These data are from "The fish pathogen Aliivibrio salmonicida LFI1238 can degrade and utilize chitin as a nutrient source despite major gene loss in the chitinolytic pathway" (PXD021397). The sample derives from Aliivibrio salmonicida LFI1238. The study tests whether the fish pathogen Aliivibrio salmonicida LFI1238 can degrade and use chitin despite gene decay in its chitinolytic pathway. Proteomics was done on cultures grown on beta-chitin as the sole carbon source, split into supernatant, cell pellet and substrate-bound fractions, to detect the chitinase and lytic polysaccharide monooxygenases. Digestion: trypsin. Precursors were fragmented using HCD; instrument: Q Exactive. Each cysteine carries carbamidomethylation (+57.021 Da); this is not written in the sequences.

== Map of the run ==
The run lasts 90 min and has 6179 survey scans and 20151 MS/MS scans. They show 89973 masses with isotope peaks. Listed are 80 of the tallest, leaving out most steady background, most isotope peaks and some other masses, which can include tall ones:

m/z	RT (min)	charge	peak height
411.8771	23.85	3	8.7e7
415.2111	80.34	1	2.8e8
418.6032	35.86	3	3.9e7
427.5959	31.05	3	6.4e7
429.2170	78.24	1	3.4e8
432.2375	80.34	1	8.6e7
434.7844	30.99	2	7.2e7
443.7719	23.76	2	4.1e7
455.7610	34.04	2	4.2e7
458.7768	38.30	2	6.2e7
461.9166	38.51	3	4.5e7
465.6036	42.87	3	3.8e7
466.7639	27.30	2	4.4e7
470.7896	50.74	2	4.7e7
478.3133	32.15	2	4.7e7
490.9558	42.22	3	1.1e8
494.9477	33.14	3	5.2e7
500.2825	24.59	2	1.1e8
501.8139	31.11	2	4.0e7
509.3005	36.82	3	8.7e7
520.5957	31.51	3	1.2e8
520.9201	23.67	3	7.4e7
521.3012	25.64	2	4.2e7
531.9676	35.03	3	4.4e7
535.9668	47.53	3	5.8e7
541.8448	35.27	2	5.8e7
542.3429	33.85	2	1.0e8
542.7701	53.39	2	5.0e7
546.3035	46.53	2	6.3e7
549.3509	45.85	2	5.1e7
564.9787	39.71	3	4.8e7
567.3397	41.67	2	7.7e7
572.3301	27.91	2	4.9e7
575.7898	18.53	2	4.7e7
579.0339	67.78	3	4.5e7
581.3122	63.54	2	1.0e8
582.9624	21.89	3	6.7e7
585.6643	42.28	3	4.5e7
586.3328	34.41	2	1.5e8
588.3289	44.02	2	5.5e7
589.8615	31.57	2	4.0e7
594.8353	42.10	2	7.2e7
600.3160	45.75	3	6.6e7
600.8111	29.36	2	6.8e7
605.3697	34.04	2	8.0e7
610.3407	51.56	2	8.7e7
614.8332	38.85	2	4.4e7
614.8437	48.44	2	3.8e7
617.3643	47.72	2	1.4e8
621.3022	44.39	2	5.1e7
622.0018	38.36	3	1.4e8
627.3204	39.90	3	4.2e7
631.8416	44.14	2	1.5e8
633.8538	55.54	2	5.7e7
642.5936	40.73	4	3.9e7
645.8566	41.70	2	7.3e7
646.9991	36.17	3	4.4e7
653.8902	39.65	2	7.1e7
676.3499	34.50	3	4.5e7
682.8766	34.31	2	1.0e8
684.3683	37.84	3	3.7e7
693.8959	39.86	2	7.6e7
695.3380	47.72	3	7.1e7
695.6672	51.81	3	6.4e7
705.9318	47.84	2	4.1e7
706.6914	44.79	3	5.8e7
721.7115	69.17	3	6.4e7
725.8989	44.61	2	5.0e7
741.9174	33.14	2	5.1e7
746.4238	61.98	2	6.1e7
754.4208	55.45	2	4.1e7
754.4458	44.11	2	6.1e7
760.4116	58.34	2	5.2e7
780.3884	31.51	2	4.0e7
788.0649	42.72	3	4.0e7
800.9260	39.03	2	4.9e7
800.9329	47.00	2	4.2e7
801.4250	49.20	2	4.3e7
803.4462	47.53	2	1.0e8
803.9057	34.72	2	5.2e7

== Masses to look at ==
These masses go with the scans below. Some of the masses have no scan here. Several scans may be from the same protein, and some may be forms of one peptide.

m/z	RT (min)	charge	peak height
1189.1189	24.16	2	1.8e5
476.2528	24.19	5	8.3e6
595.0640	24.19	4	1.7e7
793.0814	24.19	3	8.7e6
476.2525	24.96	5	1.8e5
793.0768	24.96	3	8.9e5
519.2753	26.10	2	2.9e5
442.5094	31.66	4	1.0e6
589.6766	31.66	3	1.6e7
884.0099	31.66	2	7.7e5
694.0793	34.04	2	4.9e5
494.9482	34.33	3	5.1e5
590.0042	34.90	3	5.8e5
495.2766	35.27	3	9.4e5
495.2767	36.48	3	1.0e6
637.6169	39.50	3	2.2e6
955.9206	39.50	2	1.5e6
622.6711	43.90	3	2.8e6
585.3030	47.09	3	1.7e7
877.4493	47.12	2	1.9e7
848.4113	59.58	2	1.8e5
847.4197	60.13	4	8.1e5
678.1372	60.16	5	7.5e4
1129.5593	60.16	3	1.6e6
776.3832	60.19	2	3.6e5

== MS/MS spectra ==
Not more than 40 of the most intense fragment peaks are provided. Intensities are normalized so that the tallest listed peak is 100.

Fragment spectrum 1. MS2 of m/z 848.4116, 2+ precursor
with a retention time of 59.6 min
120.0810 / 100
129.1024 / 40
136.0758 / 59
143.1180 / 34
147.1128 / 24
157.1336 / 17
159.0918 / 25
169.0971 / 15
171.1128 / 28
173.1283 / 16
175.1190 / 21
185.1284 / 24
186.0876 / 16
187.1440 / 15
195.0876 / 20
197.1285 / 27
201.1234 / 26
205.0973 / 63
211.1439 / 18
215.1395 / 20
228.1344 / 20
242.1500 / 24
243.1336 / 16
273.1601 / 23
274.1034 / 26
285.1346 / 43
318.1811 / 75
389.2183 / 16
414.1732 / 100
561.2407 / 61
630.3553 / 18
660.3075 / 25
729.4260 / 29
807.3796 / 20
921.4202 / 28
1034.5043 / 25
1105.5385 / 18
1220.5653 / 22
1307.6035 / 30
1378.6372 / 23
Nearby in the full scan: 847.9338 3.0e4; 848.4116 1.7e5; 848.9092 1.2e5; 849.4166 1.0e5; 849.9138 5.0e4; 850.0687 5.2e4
Call: FGIASDALNFVFHGGSG
Chance of being right: 0.99
From: Fructose-bisphosphate aldolase (fbaA, B6EMW3)
Fragment assignments: [(414.1732, "y5"), (561.2407, "y6"), (660.3075, "y7"), (807.3796, "y8"), (921.4202, "y9"), (1034.5043, "y10"), (1105.5385, "y11"), (1220.5653, "y12"), (1307.6035, "y13"), (1378.6372, "y14"), (205.0973, "b2"), (318.1811, "b3"), (389.2183, "b4"), (143.1180, "int. GI-28"), (157.1336, "int. IA-28"), (171.1128, "int. GI"), (185.1284, "int. IA"), (195.0876, "int. HG"), (228.1344, "int. LN"), (242.1500, "int. GIA"), (274.1034, "int. ASD"), (285.1346, "int. FH"), (120.0810, "F immonium")]

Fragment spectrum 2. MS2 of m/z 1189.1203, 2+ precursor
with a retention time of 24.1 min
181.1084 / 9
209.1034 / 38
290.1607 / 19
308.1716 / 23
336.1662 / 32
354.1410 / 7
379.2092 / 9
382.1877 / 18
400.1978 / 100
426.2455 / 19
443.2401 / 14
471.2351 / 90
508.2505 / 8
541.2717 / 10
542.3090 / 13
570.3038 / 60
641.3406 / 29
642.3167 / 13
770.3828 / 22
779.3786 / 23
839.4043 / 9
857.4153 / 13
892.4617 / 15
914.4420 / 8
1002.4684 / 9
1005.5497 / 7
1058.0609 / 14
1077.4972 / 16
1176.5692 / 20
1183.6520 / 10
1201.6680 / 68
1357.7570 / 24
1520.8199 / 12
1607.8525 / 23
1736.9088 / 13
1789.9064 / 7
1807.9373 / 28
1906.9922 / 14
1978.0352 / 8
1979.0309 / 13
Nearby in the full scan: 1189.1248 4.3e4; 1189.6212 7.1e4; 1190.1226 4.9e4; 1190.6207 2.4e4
Call: YVHAVAESYGVPVILHTDHAAK
Chance of being right: 0.99
From: Fructose-bisphosphate aldolase (fbaA, B6EMW3)
Fragment assignments: [(426.2455, "y4"), (541.2717, "y5"), (642.3167, "y6"), (779.3786, "y7"), (892.4617, "y8"), (1005.5497, "y9"), (1201.6680, "y11"), (1357.7570, "y13"), (1520.8199, "y14"), (1607.8525, "y15"), (1736.9088, "y16"), (1807.9373, "y17"), (1906.9922, "y18"), (1978.0352, "y19"), (1058.0609, "y20^2"), (400.1978, "b3"), (471.2351, "b4"), (570.3038, "b5"), (641.3406, "b6"), (770.3828, "b7"), (857.4153, "b8"), (1077.4972, "b10"), (1176.5692, "b11"), (1183.6520, "y11-18"), (1789.9064, "y17-18"), (382.1877, "b3-18"), (839.4043, "b8-18"), (1002.4684, "b9-18"), (443.2401, "a4"), (542.3090, "a5"), (181.1084, "int. HA-28"), (209.1034, "int. HA"), (308.1716, "int. VHA"), (354.1410, "int. HTD"), (379.2092, "int. HAVA"), (1979.0309, "y19 M+1")]

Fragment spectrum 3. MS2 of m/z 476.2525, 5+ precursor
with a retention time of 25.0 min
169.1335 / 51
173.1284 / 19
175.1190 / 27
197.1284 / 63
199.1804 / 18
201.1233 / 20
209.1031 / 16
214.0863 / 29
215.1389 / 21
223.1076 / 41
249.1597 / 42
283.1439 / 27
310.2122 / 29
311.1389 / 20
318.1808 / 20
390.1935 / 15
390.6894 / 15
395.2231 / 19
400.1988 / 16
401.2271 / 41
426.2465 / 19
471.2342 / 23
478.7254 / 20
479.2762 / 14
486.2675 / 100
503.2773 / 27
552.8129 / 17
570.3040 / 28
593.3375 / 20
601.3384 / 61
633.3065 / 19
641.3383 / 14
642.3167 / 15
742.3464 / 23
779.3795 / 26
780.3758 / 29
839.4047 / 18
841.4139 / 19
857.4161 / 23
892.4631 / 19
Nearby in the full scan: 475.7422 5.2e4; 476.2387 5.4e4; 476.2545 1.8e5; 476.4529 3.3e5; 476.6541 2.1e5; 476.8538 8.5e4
Same neutral mass as scan 2, at another charge. Shared peaks include that scan's b4, b5, b6, b8, y4, y6, y7 and y8.
Call: YVHAVAESYGVPVILHTDHAAK
Chance of being right: 0.99
From: Fructose-bisphosphate aldolase (fbaA, B6EMW3)
Fragment assignments: [(426.2465, "y4"), (642.3167, "y6"), (779.3795, "y7"), (390.1935, "y7^2"), (892.4631, "y8"), (503.2773, "y9^2"), (552.8129, "y10^2"), (601.3384, "y11^2"), (401.2271, "y11^3"), (400.1988, "b3"), (471.2342, "b4"), (570.3040, "b5"), (641.3383, "b6"), (857.4161, "b8"), (201.1233, "y2-17"), (839.4047, "b8-18"), (310.2122, "int. PVI")]

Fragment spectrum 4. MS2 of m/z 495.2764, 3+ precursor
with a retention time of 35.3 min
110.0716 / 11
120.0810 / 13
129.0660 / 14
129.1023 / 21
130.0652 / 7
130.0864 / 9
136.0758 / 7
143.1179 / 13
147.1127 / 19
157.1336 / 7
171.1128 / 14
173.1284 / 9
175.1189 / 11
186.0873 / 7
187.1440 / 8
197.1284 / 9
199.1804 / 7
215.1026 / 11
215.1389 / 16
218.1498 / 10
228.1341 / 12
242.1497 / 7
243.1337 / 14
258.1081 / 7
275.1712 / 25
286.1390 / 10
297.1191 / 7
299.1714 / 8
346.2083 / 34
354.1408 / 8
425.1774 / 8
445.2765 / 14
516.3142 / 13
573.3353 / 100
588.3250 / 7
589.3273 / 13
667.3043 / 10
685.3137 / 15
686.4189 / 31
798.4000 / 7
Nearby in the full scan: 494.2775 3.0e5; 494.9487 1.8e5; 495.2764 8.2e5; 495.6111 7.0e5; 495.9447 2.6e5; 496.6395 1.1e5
Call: LEGQGAQ[Deamidated]ILGAVAGAK
Chance of being right: 0.50
Other possibilities: LEGQ[Deamidated]GAQILGAVAGAK (confidence 0.50)
From: Fructose-bisphosphate aldolase (fbaA, B6EMW3)
Fragment assignments under the best match: [(147.1127, "y1"), (218.1498, "y2"), (275.1712, "y3"), (346.2083, "y4"), (445.2765, "y5"), (516.3142, "y6"), (573.3353, "y7"), (686.4189, "y8"), (243.1337, "b2"), (685.3137, "b7"), (798.4000, "b8"), (129.1023, "y1-18"), (130.0864, "y1-17"), (667.3043, "b7-18"), (215.1389, "a2"), (129.0660, "int. GA"), (143.1179, "int. LG-28"), (171.1128, "int. LG"), (186.0873, "int. GQ"), (228.1341, "int. GAV"), (242.1497, "int. LGA"), (258.1081, "int. GAQ[Deamidated]"), (299.1714, "int. GAVA")]

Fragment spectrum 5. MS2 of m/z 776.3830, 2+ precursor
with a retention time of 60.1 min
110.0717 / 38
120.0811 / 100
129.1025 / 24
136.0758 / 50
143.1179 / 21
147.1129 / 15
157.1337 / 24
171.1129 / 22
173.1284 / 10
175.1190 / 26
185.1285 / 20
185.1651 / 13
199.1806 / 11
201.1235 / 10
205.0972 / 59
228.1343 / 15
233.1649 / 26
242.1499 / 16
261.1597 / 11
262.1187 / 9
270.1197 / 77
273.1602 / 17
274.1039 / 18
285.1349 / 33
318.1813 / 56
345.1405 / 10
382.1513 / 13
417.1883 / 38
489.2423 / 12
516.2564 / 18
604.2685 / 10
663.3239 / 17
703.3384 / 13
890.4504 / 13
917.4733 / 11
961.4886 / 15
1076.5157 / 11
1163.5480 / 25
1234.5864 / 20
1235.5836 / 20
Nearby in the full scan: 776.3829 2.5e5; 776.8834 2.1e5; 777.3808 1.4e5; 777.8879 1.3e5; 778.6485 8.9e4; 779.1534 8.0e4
Against scan 1, this peptide measures about 144.06 Da lighter. The peaks in common include that scan's b2 and b3. Moved by the same mass: that scan's y5 to 270.1197 (y3 here), y6 to 417.1883 (y4 here), y7 to 516.2564 (y5 here), y8 to 663.3239 (y6 here), y10 to 890.4504 (y8 here).
Call: FGIASDALNFVFHGG
Chance of being right: 0.99
From: Fructose-bisphosphate aldolase (fbaA, B6EMW3)
Fragment assignments: [(270.1197, "y3"), (417.1883, "y4"), (516.2564, "y5"), (663.3239, "y6"), (890.4504, "y8"), (961.4886, "y9"), (1076.5157, "y10"), (1163.5480, "y11"), (1234.5864, "y12"), (205.0972, "b2"), (318.1813, "b3"), (143.1179, "int. GI-28"), (157.1337, "int. IA-28"), (171.1129, "int. GI"), (185.1285, "int. IA"), (228.1343, "int. LN"), (242.1499, "int. GIA"), (262.1187, "int. NF"), (274.1039, "int. ASD"), (285.1349, "int. FH"), (345.1405, "int. ASDA"), (110.0717, "H immonium"), (120.0811, "F immonium"), (1235.5836, "y12 M+1")]

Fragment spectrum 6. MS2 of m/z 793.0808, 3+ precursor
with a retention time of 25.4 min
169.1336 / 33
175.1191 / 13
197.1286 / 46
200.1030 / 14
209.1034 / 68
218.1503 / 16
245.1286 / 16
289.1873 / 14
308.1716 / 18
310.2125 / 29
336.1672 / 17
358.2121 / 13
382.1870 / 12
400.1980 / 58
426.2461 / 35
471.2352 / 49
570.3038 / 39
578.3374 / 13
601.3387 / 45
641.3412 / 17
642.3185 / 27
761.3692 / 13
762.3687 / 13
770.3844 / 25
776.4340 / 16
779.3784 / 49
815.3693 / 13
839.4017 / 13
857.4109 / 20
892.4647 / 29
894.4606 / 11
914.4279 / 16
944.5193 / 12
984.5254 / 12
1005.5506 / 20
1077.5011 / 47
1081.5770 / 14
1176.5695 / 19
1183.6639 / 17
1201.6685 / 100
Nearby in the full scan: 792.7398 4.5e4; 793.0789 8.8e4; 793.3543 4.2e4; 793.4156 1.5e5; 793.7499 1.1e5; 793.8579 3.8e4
The same neutral mass as scan 2, at another charge. Recurring here: that scan's b10, b11, y4, y6, y7, y8, y9 and y11.
Call: YVHAVAESYGVPVILHTDHAAK
Chance of being right: 0.99
From: Fructose-bisphosphate aldolase (fbaA, B6EMW3)
Fragment assignments: [(218.1503, "y2"), (289.1873, "y3"), (426.2461, "y4"), (642.3185, "y6"), (779.3784, "y7"), (892.4647, "y8"), (1005.5506, "y9"), (1201.6685, "y11"), (601.3387, "y11^2"), (400.1980, "b3"), (471.2352, "b4"), (570.3038, "b5"), (641.3412, "b6"), (770.3844, "b7"), (857.4109, "b8"), (1077.5011, "b10"), (1176.5695, "b11"), (761.3692, "y7-18"), (1183.6639, "y11-18"), (245.1286, "b2-18"), (382.1870, "b3-18"), (839.4017, "b8-18"), (169.1336, "int. VP-28"), (197.1286, "int. VP"), (209.1034, "int. HA"), (308.1716, "int. VHA"), (310.2125, "int. PVI")]

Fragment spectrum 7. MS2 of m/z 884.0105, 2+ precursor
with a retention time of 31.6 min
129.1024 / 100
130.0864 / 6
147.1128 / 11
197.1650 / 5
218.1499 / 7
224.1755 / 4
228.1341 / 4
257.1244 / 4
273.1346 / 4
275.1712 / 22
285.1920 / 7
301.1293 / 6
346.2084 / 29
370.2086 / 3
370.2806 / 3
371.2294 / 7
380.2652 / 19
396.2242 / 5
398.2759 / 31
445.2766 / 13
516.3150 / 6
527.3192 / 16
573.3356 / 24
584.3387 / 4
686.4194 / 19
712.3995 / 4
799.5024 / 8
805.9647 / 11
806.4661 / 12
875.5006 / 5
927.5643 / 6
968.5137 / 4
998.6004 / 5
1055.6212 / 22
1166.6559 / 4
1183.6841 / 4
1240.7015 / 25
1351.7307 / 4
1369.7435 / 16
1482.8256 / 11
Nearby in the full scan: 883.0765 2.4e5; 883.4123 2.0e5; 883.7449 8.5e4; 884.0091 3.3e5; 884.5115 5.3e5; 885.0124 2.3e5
Call: GVKLEGQGAQILGAVAGAK
Chance of being right: 0.99
From: Fructose-bisphosphate aldolase (fbaA, B6EMW3)
Fragment assignments: [(147.1128, "y1"), (218.1499, "y2"), (275.1712, "y3"), (346.2084, "y4"), (445.2766, "y5"), (516.3150, "y6"), (573.3356, "y7"), (686.4194, "y8"), (799.5024, "y9"), (927.5643, "y10"), (998.6004, "y11"), (1055.6212, "y12"), (1183.6841, "y13"), (1240.7015, "y14"), (1369.7435, "y15"), (1482.8256, "y16"), (805.9647, "y17^2"), (285.1920, "b3"), (398.2759, "b4"), (527.3192, "b5"), (584.3387, "b6"), (712.3995, "b7"), (968.5137, "b10"), (130.0864, "y1-17"), (1166.6559, "y13-17"), (1351.7307, "y15-18"), (380.2652, "b4-18"), (129.1024, "a2"), (370.2806, "a4"), (875.5006, "prec-17^2"), (228.1341, "int. GAV"), (257.1244, "int. QGA"), (370.2086, "int. GAQI"), (371.2294, "int. KLE"), (806.4661, "y17^2 M+1")]

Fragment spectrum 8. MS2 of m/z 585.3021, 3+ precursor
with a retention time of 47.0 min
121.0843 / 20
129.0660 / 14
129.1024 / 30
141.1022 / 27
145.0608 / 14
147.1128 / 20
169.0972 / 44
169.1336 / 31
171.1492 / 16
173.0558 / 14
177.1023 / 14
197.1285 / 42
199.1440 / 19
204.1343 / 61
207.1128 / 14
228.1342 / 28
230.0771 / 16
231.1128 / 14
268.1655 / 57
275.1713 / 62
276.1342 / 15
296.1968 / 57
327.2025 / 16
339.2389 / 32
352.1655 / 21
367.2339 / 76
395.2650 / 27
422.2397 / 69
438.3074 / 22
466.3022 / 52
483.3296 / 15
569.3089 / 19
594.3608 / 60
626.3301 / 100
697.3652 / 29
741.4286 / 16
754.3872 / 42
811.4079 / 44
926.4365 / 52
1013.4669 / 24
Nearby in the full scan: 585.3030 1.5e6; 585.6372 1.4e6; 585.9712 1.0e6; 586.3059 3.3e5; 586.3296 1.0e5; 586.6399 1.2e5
Call: APVVVQFSN[Deamidated]GGAGFFAGK
Chance of being right: 0.99
From: Fructose-bisphosphate aldolase (fbaA, B6EMW3)
Fragment assignments: [(147.1128, "y1"), (204.1343, "y2"), (275.1713, "y3"), (422.2397, "y4"), (569.3089, "y5"), (626.3301, "y6"), (697.3652, "y7"), (754.3872, "y8"), (811.4079, "y9"), (926.4365, "y10"), (1013.4669, "y11"), (169.0972, "b2"), (268.1655, "b3"), (367.2339, "b4"), (466.3022, "b5"), (594.3608, "b6"), (741.4286, "b7"), (129.1024, "y1-18"), (141.1022, "a2"), (339.2389, "a4"), (438.3074, "a5"), (129.0660, "int. GA"), (145.0608, "int. N[Deamidated]G-28"), (169.1336, "int. PV-28"), (171.1492, "int. VV-28"), (173.0558, "int. N[Deamidated]G"), (197.1285, "int. PV"), (199.1440, "int. VV"), (228.1342, "int. VQ"), (230.0771, "int. N[Deamidated]GG"), (276.1342, "int. QF"), (296.1968, "int. PVV"), (327.2025, "int. VVQ"), (352.1655, "int. GFF"), (395.2650, "int. PVVV")]

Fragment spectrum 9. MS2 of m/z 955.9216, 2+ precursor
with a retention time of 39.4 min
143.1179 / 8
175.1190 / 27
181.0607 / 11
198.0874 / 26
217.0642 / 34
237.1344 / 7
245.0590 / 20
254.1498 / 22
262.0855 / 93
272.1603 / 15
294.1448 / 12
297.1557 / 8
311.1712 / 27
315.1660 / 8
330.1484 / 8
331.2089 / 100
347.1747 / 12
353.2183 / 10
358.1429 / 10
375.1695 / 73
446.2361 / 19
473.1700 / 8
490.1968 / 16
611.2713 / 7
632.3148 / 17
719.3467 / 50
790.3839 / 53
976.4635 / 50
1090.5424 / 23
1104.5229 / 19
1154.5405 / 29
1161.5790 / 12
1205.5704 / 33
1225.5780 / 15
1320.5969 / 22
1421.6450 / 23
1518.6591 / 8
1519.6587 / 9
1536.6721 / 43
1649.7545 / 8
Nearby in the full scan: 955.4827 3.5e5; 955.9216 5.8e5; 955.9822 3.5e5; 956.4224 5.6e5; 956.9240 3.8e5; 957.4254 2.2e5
Call: M[Oxidation]NIDTDTQWASWDGVR
Chance of being right: 0.99
From: Fructose-bisphosphate aldolase (fbaA, B6EMW3)
Fragment assignments: [(175.1190, "y1"), (331.2089, "y3"), (446.2361, "y4"), (632.3148, "y5"), (719.3467, "y6"), (790.3839, "y7"), (976.4635, "y8"), (1104.5229, "y9"), (1205.5704, "y10"), (1320.5969, "y11"), (1421.6450, "y12"), (1536.6721, "y13"), (1649.7545, "y14"), (262.0855, "b2"), (375.1695, "b3"), (490.1968, "b4"), (1518.6591, "y13-18"), (198.0874, "b2-64"), (245.0590, "b2-17"), (311.1712, "b3-64"), (358.1429, "b3-17"), (473.1700, "b4-17"), (347.1747, "a3"), (1519.6587, "y13-18 M+1")]
Another precursor seems to contribute: GITVNTVAPGFIETDM[Oxidation]TK, charge 2, m/z 955.48; its peaks: b3 272.1603, y5 611.2713, y10 1154.5405, y11 1225.5780

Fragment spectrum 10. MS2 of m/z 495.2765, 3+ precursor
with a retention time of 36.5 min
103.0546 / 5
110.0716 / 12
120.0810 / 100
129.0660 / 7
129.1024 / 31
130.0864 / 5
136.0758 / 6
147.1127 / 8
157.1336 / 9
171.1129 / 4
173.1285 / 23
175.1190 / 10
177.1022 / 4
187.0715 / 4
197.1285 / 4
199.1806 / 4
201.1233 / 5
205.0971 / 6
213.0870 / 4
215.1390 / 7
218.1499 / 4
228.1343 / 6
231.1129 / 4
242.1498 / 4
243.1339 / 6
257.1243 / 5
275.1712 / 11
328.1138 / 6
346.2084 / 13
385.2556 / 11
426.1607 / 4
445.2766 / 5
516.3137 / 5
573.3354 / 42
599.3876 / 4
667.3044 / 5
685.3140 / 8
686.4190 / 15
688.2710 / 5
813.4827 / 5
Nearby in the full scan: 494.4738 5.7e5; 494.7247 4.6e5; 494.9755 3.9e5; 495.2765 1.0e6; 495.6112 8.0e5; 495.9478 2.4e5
Compared with scan 7, this peptide measures about 283.20 Da lighter. The peaks in common include scan 7's y1, y2, y3, y4, y5, y6, y7 and y8. Shifted by that mass: that scan's b10 to 685.3140 (b7 here).
Call: LEGQGAQ[Deamidated]ILGAVAGAK
Chance of being right: 0.60
Other possibilities: LEGQ[Deamidated]GAQILGAVAGAK (confidence 0.35)
From: Fructose-bisphosphate aldolase (fbaA, B6EMW3)
Fragment assignments under the best match: [(147.1127, "y1"), (218.1499, "y2"), (275.1712, "y3"), (346.2084, "y4"), (445.2766, "y5"), (516.3137, "y6"), (573.3354, "y7"), (686.4190, "y8"), (243.1339, "b2"), (685.3140, "b7"), (129.1024, "y1-18"), (130.0864, "y1-17"), (201.1233, "y2-17"), (667.3044, "b7-18"), (215.1390, "a2"), (228.1343, "int. GAV"), (242.1498, "int. LGA"), (257.1243, "int. QGA")]

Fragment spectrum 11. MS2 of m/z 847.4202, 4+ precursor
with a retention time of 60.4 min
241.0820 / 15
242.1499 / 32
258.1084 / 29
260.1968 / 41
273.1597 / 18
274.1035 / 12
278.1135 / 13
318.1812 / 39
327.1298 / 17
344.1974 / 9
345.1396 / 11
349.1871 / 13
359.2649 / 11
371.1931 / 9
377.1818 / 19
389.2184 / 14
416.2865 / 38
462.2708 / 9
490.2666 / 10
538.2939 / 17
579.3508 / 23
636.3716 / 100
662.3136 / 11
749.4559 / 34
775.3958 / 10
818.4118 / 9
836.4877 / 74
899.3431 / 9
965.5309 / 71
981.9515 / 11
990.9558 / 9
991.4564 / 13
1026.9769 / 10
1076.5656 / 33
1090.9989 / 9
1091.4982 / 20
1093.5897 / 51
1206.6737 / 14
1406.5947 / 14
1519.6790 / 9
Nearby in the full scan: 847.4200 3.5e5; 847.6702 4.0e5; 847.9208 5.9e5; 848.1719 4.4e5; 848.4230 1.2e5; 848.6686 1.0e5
Call: FGIASDALNFVFHGGSGSSEAEIQESIGYGVIK
Chance of being right: 0.90
From: Fructose-bisphosphate aldolase (fbaA, B6EMW3)
Fragment assignments: [(260.1968, "y2"), (359.2649, "y3"), (416.2865, "y4"), (579.3508, "y5"), (636.3716, "y6"), (749.4559, "y7"), (836.4877, "y8"), (965.5309, "y9"), (1093.5897, "y10"), (1206.6737, "y11"), (318.1812, "b3"), (389.2184, "b4"), (662.3136, "b7"), (775.3958, "b8"), (990.9558, "b20^2"), (1090.9989, "b22^2"), (1076.5656, "y10-17"), (538.2939, "y10-18^2"), (981.9515, "b20-18^2"), (242.1499, "int. IQ"), (258.1084, "int. QE"), (274.1035, "int. ASD"), (278.1135, "int. GYG"), (327.1298, "int. QES-18"), (345.1396, "int. QES"), (371.1931, "int. EIQ"), (377.1818, "int. GYGV"), (991.4564, "b20^2 M+1"), (1091.4982, "b22^2 M+1")]

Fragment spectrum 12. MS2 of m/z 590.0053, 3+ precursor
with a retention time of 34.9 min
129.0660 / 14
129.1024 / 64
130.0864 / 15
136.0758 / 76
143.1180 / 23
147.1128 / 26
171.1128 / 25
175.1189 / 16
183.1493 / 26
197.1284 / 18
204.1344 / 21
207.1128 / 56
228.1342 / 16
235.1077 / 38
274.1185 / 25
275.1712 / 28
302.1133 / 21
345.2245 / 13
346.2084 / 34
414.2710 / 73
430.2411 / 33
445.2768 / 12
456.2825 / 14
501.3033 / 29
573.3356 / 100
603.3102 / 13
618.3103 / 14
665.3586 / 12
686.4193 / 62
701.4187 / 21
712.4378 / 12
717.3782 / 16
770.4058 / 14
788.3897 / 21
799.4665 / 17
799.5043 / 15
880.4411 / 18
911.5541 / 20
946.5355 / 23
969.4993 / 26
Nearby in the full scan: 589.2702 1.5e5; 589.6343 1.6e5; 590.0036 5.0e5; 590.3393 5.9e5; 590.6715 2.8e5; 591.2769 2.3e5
Against scan 7, the neutral mass is about 0.99 Da heavier. Recurring here: that scan's y1, y3, y4, y5, y7, y8 and y9. Shifted by that mass: that scan's b10 to 969.4993.
Call: GVKLEGQ[Deamidated]GAQILGAVAGAK
Chance of being right: 0.75
From: Fructose-bisphosphate aldolase (fbaA, B6EMW3), if the peptide is right
Fragment assignments: [(147.1128, "y1"), (275.1712, "y3"), (346.2084, "y4"), (445.2768, "y5"), (573.3356, "y7"), (686.4193, "y8"), (799.5043, "y9"), (770.4058, "b8"), (969.4993, "b10"), (130.0864, "y1-17"), (129.1024, "a2"), (228.1342, "int. GAV")]

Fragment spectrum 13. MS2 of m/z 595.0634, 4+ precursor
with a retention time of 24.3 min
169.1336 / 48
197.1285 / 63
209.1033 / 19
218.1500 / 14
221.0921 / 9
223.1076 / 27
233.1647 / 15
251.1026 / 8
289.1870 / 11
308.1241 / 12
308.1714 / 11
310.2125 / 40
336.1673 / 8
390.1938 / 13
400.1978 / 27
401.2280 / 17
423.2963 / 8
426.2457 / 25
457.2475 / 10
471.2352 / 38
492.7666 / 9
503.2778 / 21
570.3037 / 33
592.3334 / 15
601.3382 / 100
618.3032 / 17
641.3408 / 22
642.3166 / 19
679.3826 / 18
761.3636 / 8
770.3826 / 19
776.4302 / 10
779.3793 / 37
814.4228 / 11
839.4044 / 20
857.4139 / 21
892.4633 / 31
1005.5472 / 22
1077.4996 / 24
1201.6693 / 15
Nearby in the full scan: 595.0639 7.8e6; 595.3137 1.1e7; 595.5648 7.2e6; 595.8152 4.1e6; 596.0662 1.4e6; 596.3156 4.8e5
Same neutral mass as scan 2, at another charge and at about the same time. Recurring here: that scan's b8, b10, y4, y6, y7, y8, y9 and y11.
Call: YVHAVAESYGVPVILHTDHAAK
Chance of being right: 0.99
From: Fructose-bisphosphate aldolase (fbaA, B6EMW3)
Fragment assignments: [(218.1500, "y2"), (289.1870, "y3"), (426.2457, "y4"), (642.3166, "y6"), (779.3793, "y7"), (390.1938, "y7^2"), (892.4633, "y8"), (1005.5472, "y9"), (503.2778, "y9^2"), (1201.6693, "y11"), (601.3382, "y11^2"), (401.2280, "y11^3"), (679.3826, "y13^2"), (400.1978, "b3"), (471.2352, "b4"), (570.3037, "b5"), (641.3408, "b6"), (770.3826, "b7"), (857.4139, "b8"), (1077.4996, "b10"), (761.3636, "y7-18"), (592.3334, "y11-18^2"), (839.4044, "b8-18"), (169.1336, "int. VP-28"), (197.1285, "int. VP"), (209.1033, "int. HA"), (221.0921, "int. YG"), (223.1076, "int. SY-28"), (251.1026, "int. SY"), (308.1241, "int. SYG"), (308.1714, "int. VHA"), (310.2125, "int. PVI"), (423.2963, "int. PVIL")]

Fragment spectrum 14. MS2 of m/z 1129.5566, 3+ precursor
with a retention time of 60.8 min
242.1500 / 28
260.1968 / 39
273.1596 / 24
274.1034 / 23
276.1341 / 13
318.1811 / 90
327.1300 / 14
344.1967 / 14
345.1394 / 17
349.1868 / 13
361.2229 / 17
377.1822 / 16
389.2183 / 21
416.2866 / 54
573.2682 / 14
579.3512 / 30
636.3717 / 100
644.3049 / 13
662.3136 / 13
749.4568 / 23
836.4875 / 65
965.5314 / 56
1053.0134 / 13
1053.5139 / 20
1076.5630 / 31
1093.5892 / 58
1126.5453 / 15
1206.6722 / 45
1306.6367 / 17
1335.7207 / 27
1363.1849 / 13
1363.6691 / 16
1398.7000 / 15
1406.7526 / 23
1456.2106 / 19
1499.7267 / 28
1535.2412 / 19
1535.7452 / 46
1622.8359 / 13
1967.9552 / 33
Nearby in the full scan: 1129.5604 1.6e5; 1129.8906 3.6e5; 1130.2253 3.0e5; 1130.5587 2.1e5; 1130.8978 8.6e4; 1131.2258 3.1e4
The same neutral mass as scan 11, at another charge and at about the same time. Shared peaks include scan 11's y4, y5, y6, y7, y8, y9, y10 and y11.
Call: FGIASDALNFVFHGGSGSSEAEIQESIGYGVIK
Chance of being right: 0.99
From: Fructose-bisphosphate aldolase (fbaA, B6EMW3)
Fragment assignments: [(260.1968, "y2"), (416.2866, "y4"), (579.3512, "y5"), (636.3717, "y6"), (749.4568, "y7"), (836.4875, "y8"), (965.5314, "y9"), (1093.5892, "y10"), (1206.6722, "y11"), (1335.7207, "y12"), (1406.7526, "y13"), (1622.8359, "y15"), (1967.9552, "y20"), (1053.0134, "y21^2"), (1126.5453, "y22^2"), (1306.6367, "y25^2"), (1363.1849, "y26^2"), (1398.7000, "y27^2"), (1456.2106, "y28^2"), (1499.7267, "y29^2"), (1535.2412, "y30^2"), (318.1811, "b3"), (389.2183, "b4"), (662.3136, "b7"), (1076.5630, "y10-17"), (573.2682, "b6-18"), (644.3049, "b7-18"), (361.2229, "a4"), (242.1500, "int. IQ"), (274.1034, "int. ASD"), (327.1300, "int. QES-18"), (345.1394, "int. QES"), (377.1822, "int. GYGV"), (1053.5139, "y21^2 M+1"), (1535.7452, "y30^2 M+1")]

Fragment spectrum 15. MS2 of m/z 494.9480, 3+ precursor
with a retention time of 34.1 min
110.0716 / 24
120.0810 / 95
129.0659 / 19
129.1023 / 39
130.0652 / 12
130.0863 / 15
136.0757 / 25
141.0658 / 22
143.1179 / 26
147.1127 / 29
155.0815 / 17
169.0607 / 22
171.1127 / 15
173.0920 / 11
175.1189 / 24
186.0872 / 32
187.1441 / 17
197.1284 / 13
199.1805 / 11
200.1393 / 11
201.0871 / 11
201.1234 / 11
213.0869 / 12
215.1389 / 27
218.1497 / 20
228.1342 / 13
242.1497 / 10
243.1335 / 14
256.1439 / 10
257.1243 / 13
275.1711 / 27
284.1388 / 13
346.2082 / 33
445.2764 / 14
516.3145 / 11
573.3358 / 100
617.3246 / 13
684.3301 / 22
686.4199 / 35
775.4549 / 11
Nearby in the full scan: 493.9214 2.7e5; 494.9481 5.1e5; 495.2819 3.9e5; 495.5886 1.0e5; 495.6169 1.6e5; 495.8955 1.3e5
Compared with scan 7, the neutral mass is about 284.18 Da lighter. The peaks in common include that scan's y1, y2, y3, y4, y5, y6, y7 and y8. Moved by the same mass: that scan's b5 to 243.1335 (b2 here), b10 to 684.3301 (b7 here).
Call: LEGQGAQILGAVAGAK
Chance of being right: 0.99
From: Fructose-bisphosphate aldolase (fbaA, B6EMW3)
Fragment assignments: [(147.1127, "y1"), (218.1497, "y2"), (275.1711, "y3"), (346.2082, "y4"), (445.2764, "y5"), (516.3145, "y6"), (573.3358, "y7"), (686.4199, "y8"), (243.1335, "b2"), (684.3301, "b7"), (129.1023, "y1-18"), (130.0863, "y1-17"), (200.1393, "y2-18"), (201.1234, "y2-17"), (215.1389, "a2"), (228.1342, "int. GAV"), (242.1497, "int. LGA"), (257.1243, "int. QGA")]

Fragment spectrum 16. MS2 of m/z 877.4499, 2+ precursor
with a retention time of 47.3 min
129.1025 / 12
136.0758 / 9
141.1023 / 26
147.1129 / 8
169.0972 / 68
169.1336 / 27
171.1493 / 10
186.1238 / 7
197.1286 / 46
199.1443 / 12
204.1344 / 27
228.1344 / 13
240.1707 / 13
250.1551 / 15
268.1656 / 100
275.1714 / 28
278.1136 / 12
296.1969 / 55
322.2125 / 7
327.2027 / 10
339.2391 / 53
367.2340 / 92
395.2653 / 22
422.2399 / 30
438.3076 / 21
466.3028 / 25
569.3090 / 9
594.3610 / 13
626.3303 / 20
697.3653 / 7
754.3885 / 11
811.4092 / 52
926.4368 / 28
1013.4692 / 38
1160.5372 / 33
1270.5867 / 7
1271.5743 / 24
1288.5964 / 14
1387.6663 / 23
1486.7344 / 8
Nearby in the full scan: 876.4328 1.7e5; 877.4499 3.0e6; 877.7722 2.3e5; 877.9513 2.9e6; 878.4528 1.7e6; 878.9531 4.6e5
The same neutral mass as scan 8, in a different charge state and at about the same time. Recurring here: that scan's y4, y5, y6, y7, y8, y9, y10 and y11.
Call: APVVVQFSN[Deamidated]GGAGFFAGK
Chance of being right: 0.99
From: Fructose-bisphosphate aldolase (fbaA, B6EMW3)
Fragment assignments: [(147.1129, "y1"), (204.1344, "y2"), (275.1714, "y3"), (422.2399, "y4"), (569.3090, "y5"), (626.3303, "y6"), (697.3653, "y7"), (754.3885, "y8"), (811.4092, "y9"), (926.4368, "y10"), (1013.4692, "y11"), (1160.5372, "y12"), (1288.5964, "y13"), (1387.6663, "y14"), (1486.7344, "y15"), (169.0972, "b2"), (268.1656, "b3"), (367.2340, "b4"), (466.3028, "b5"), (594.3610, "b6"), (129.1025, "y1-18"), (186.1238, "y2-18"), (1270.5867, "y13-18"), (1271.5743, "y13-17"), (250.1551, "b3-18"), (141.1023, "a2"), (240.1707, "a3"), (339.2391, "a4"), (438.3076, "a5"), (169.1336, "int. PV-28"), (171.1493, "int. VV-28"), (197.1286, "int. PV"), (199.1443, "int. VV"), (228.1344, "int. VQ"), (296.1969, "int. PVV"), (327.2027, "int. VVQ"), (395.2653, "int. PVVV")]

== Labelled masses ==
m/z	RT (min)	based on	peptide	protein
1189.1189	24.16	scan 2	YVHAVAESYGVPVILHTDHAAK	fbaA
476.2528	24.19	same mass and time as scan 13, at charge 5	YVHAVAESYGVPVILHTDHAAK	fbaA
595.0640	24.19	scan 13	YVHAVAESYGVPVILHTDHAAK	fbaA
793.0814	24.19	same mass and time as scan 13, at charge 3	YVHAVAESYGVPVILHTDHAAK	fbaA
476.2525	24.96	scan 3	YVHAVAESYGVPVILHTDHAAK	fbaA
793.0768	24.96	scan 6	YVHAVAESYGVPVILHTDHAAK	fbaA
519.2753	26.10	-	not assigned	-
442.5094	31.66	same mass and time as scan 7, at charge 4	GVKLEGQGAQILGAVAGAK	fbaA
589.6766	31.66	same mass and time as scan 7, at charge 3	GVKLEGQGAQILGAVAGAK	fbaA
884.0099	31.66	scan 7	GVKLEGQGAQILGAVAGAK	fbaA
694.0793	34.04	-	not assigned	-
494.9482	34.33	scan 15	LEGQGAQILGAVAGAK	fbaA
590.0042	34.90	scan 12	GVKLEGQ[Deamidated]GAQILGAVAGAK (uncertain)	fbaA, if the peptide is right
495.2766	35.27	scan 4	LEGQGAQ[Deamidated]ILGAVAGAK (site uncertain)	fbaA
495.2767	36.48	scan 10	LEGQGAQ[Deamidated]ILGAVAGAK (site uncertain)	fbaA
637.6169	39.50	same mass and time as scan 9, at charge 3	M[Oxidation]NIDTDTQWASWDGVR	fbaA
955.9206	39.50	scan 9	M[Oxidation]NIDTDTQWASWDGVR	fbaA
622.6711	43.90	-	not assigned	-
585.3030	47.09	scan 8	APVVVQFSN[Deamidated]GGAGFFAGK	fbaA
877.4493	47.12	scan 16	APVVVQFSN[Deamidated]GGAGFFAGK	fbaA
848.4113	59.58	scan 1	FGIASDALNFVFHGGSG	fbaA
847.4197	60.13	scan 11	FGIASDALNFVFHGGSGSSEAEIQESIGYGVIK	fbaA
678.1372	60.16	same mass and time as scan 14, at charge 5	FGIASDALNFVFHGGSGSSEAEIQESIGYGVIK	fbaA
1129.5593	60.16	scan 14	FGIASDALNFVFHGGSGSSEAEIQESIGYGVIK	fbaA
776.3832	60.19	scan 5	FGIASDALNFVFHGG	fbaA

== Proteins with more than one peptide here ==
- Scans 1, 2, 3, 4, 5, 6, 7, 8, 9, 10, 11, 13, 14, 15 and 16: 8 peptides of Fructose-bisphosphate aldolase (fbaA, B6EMW3). These scans cover residues 55-113 and 252-300 of its 358 residues. Scan 12 may belong here too.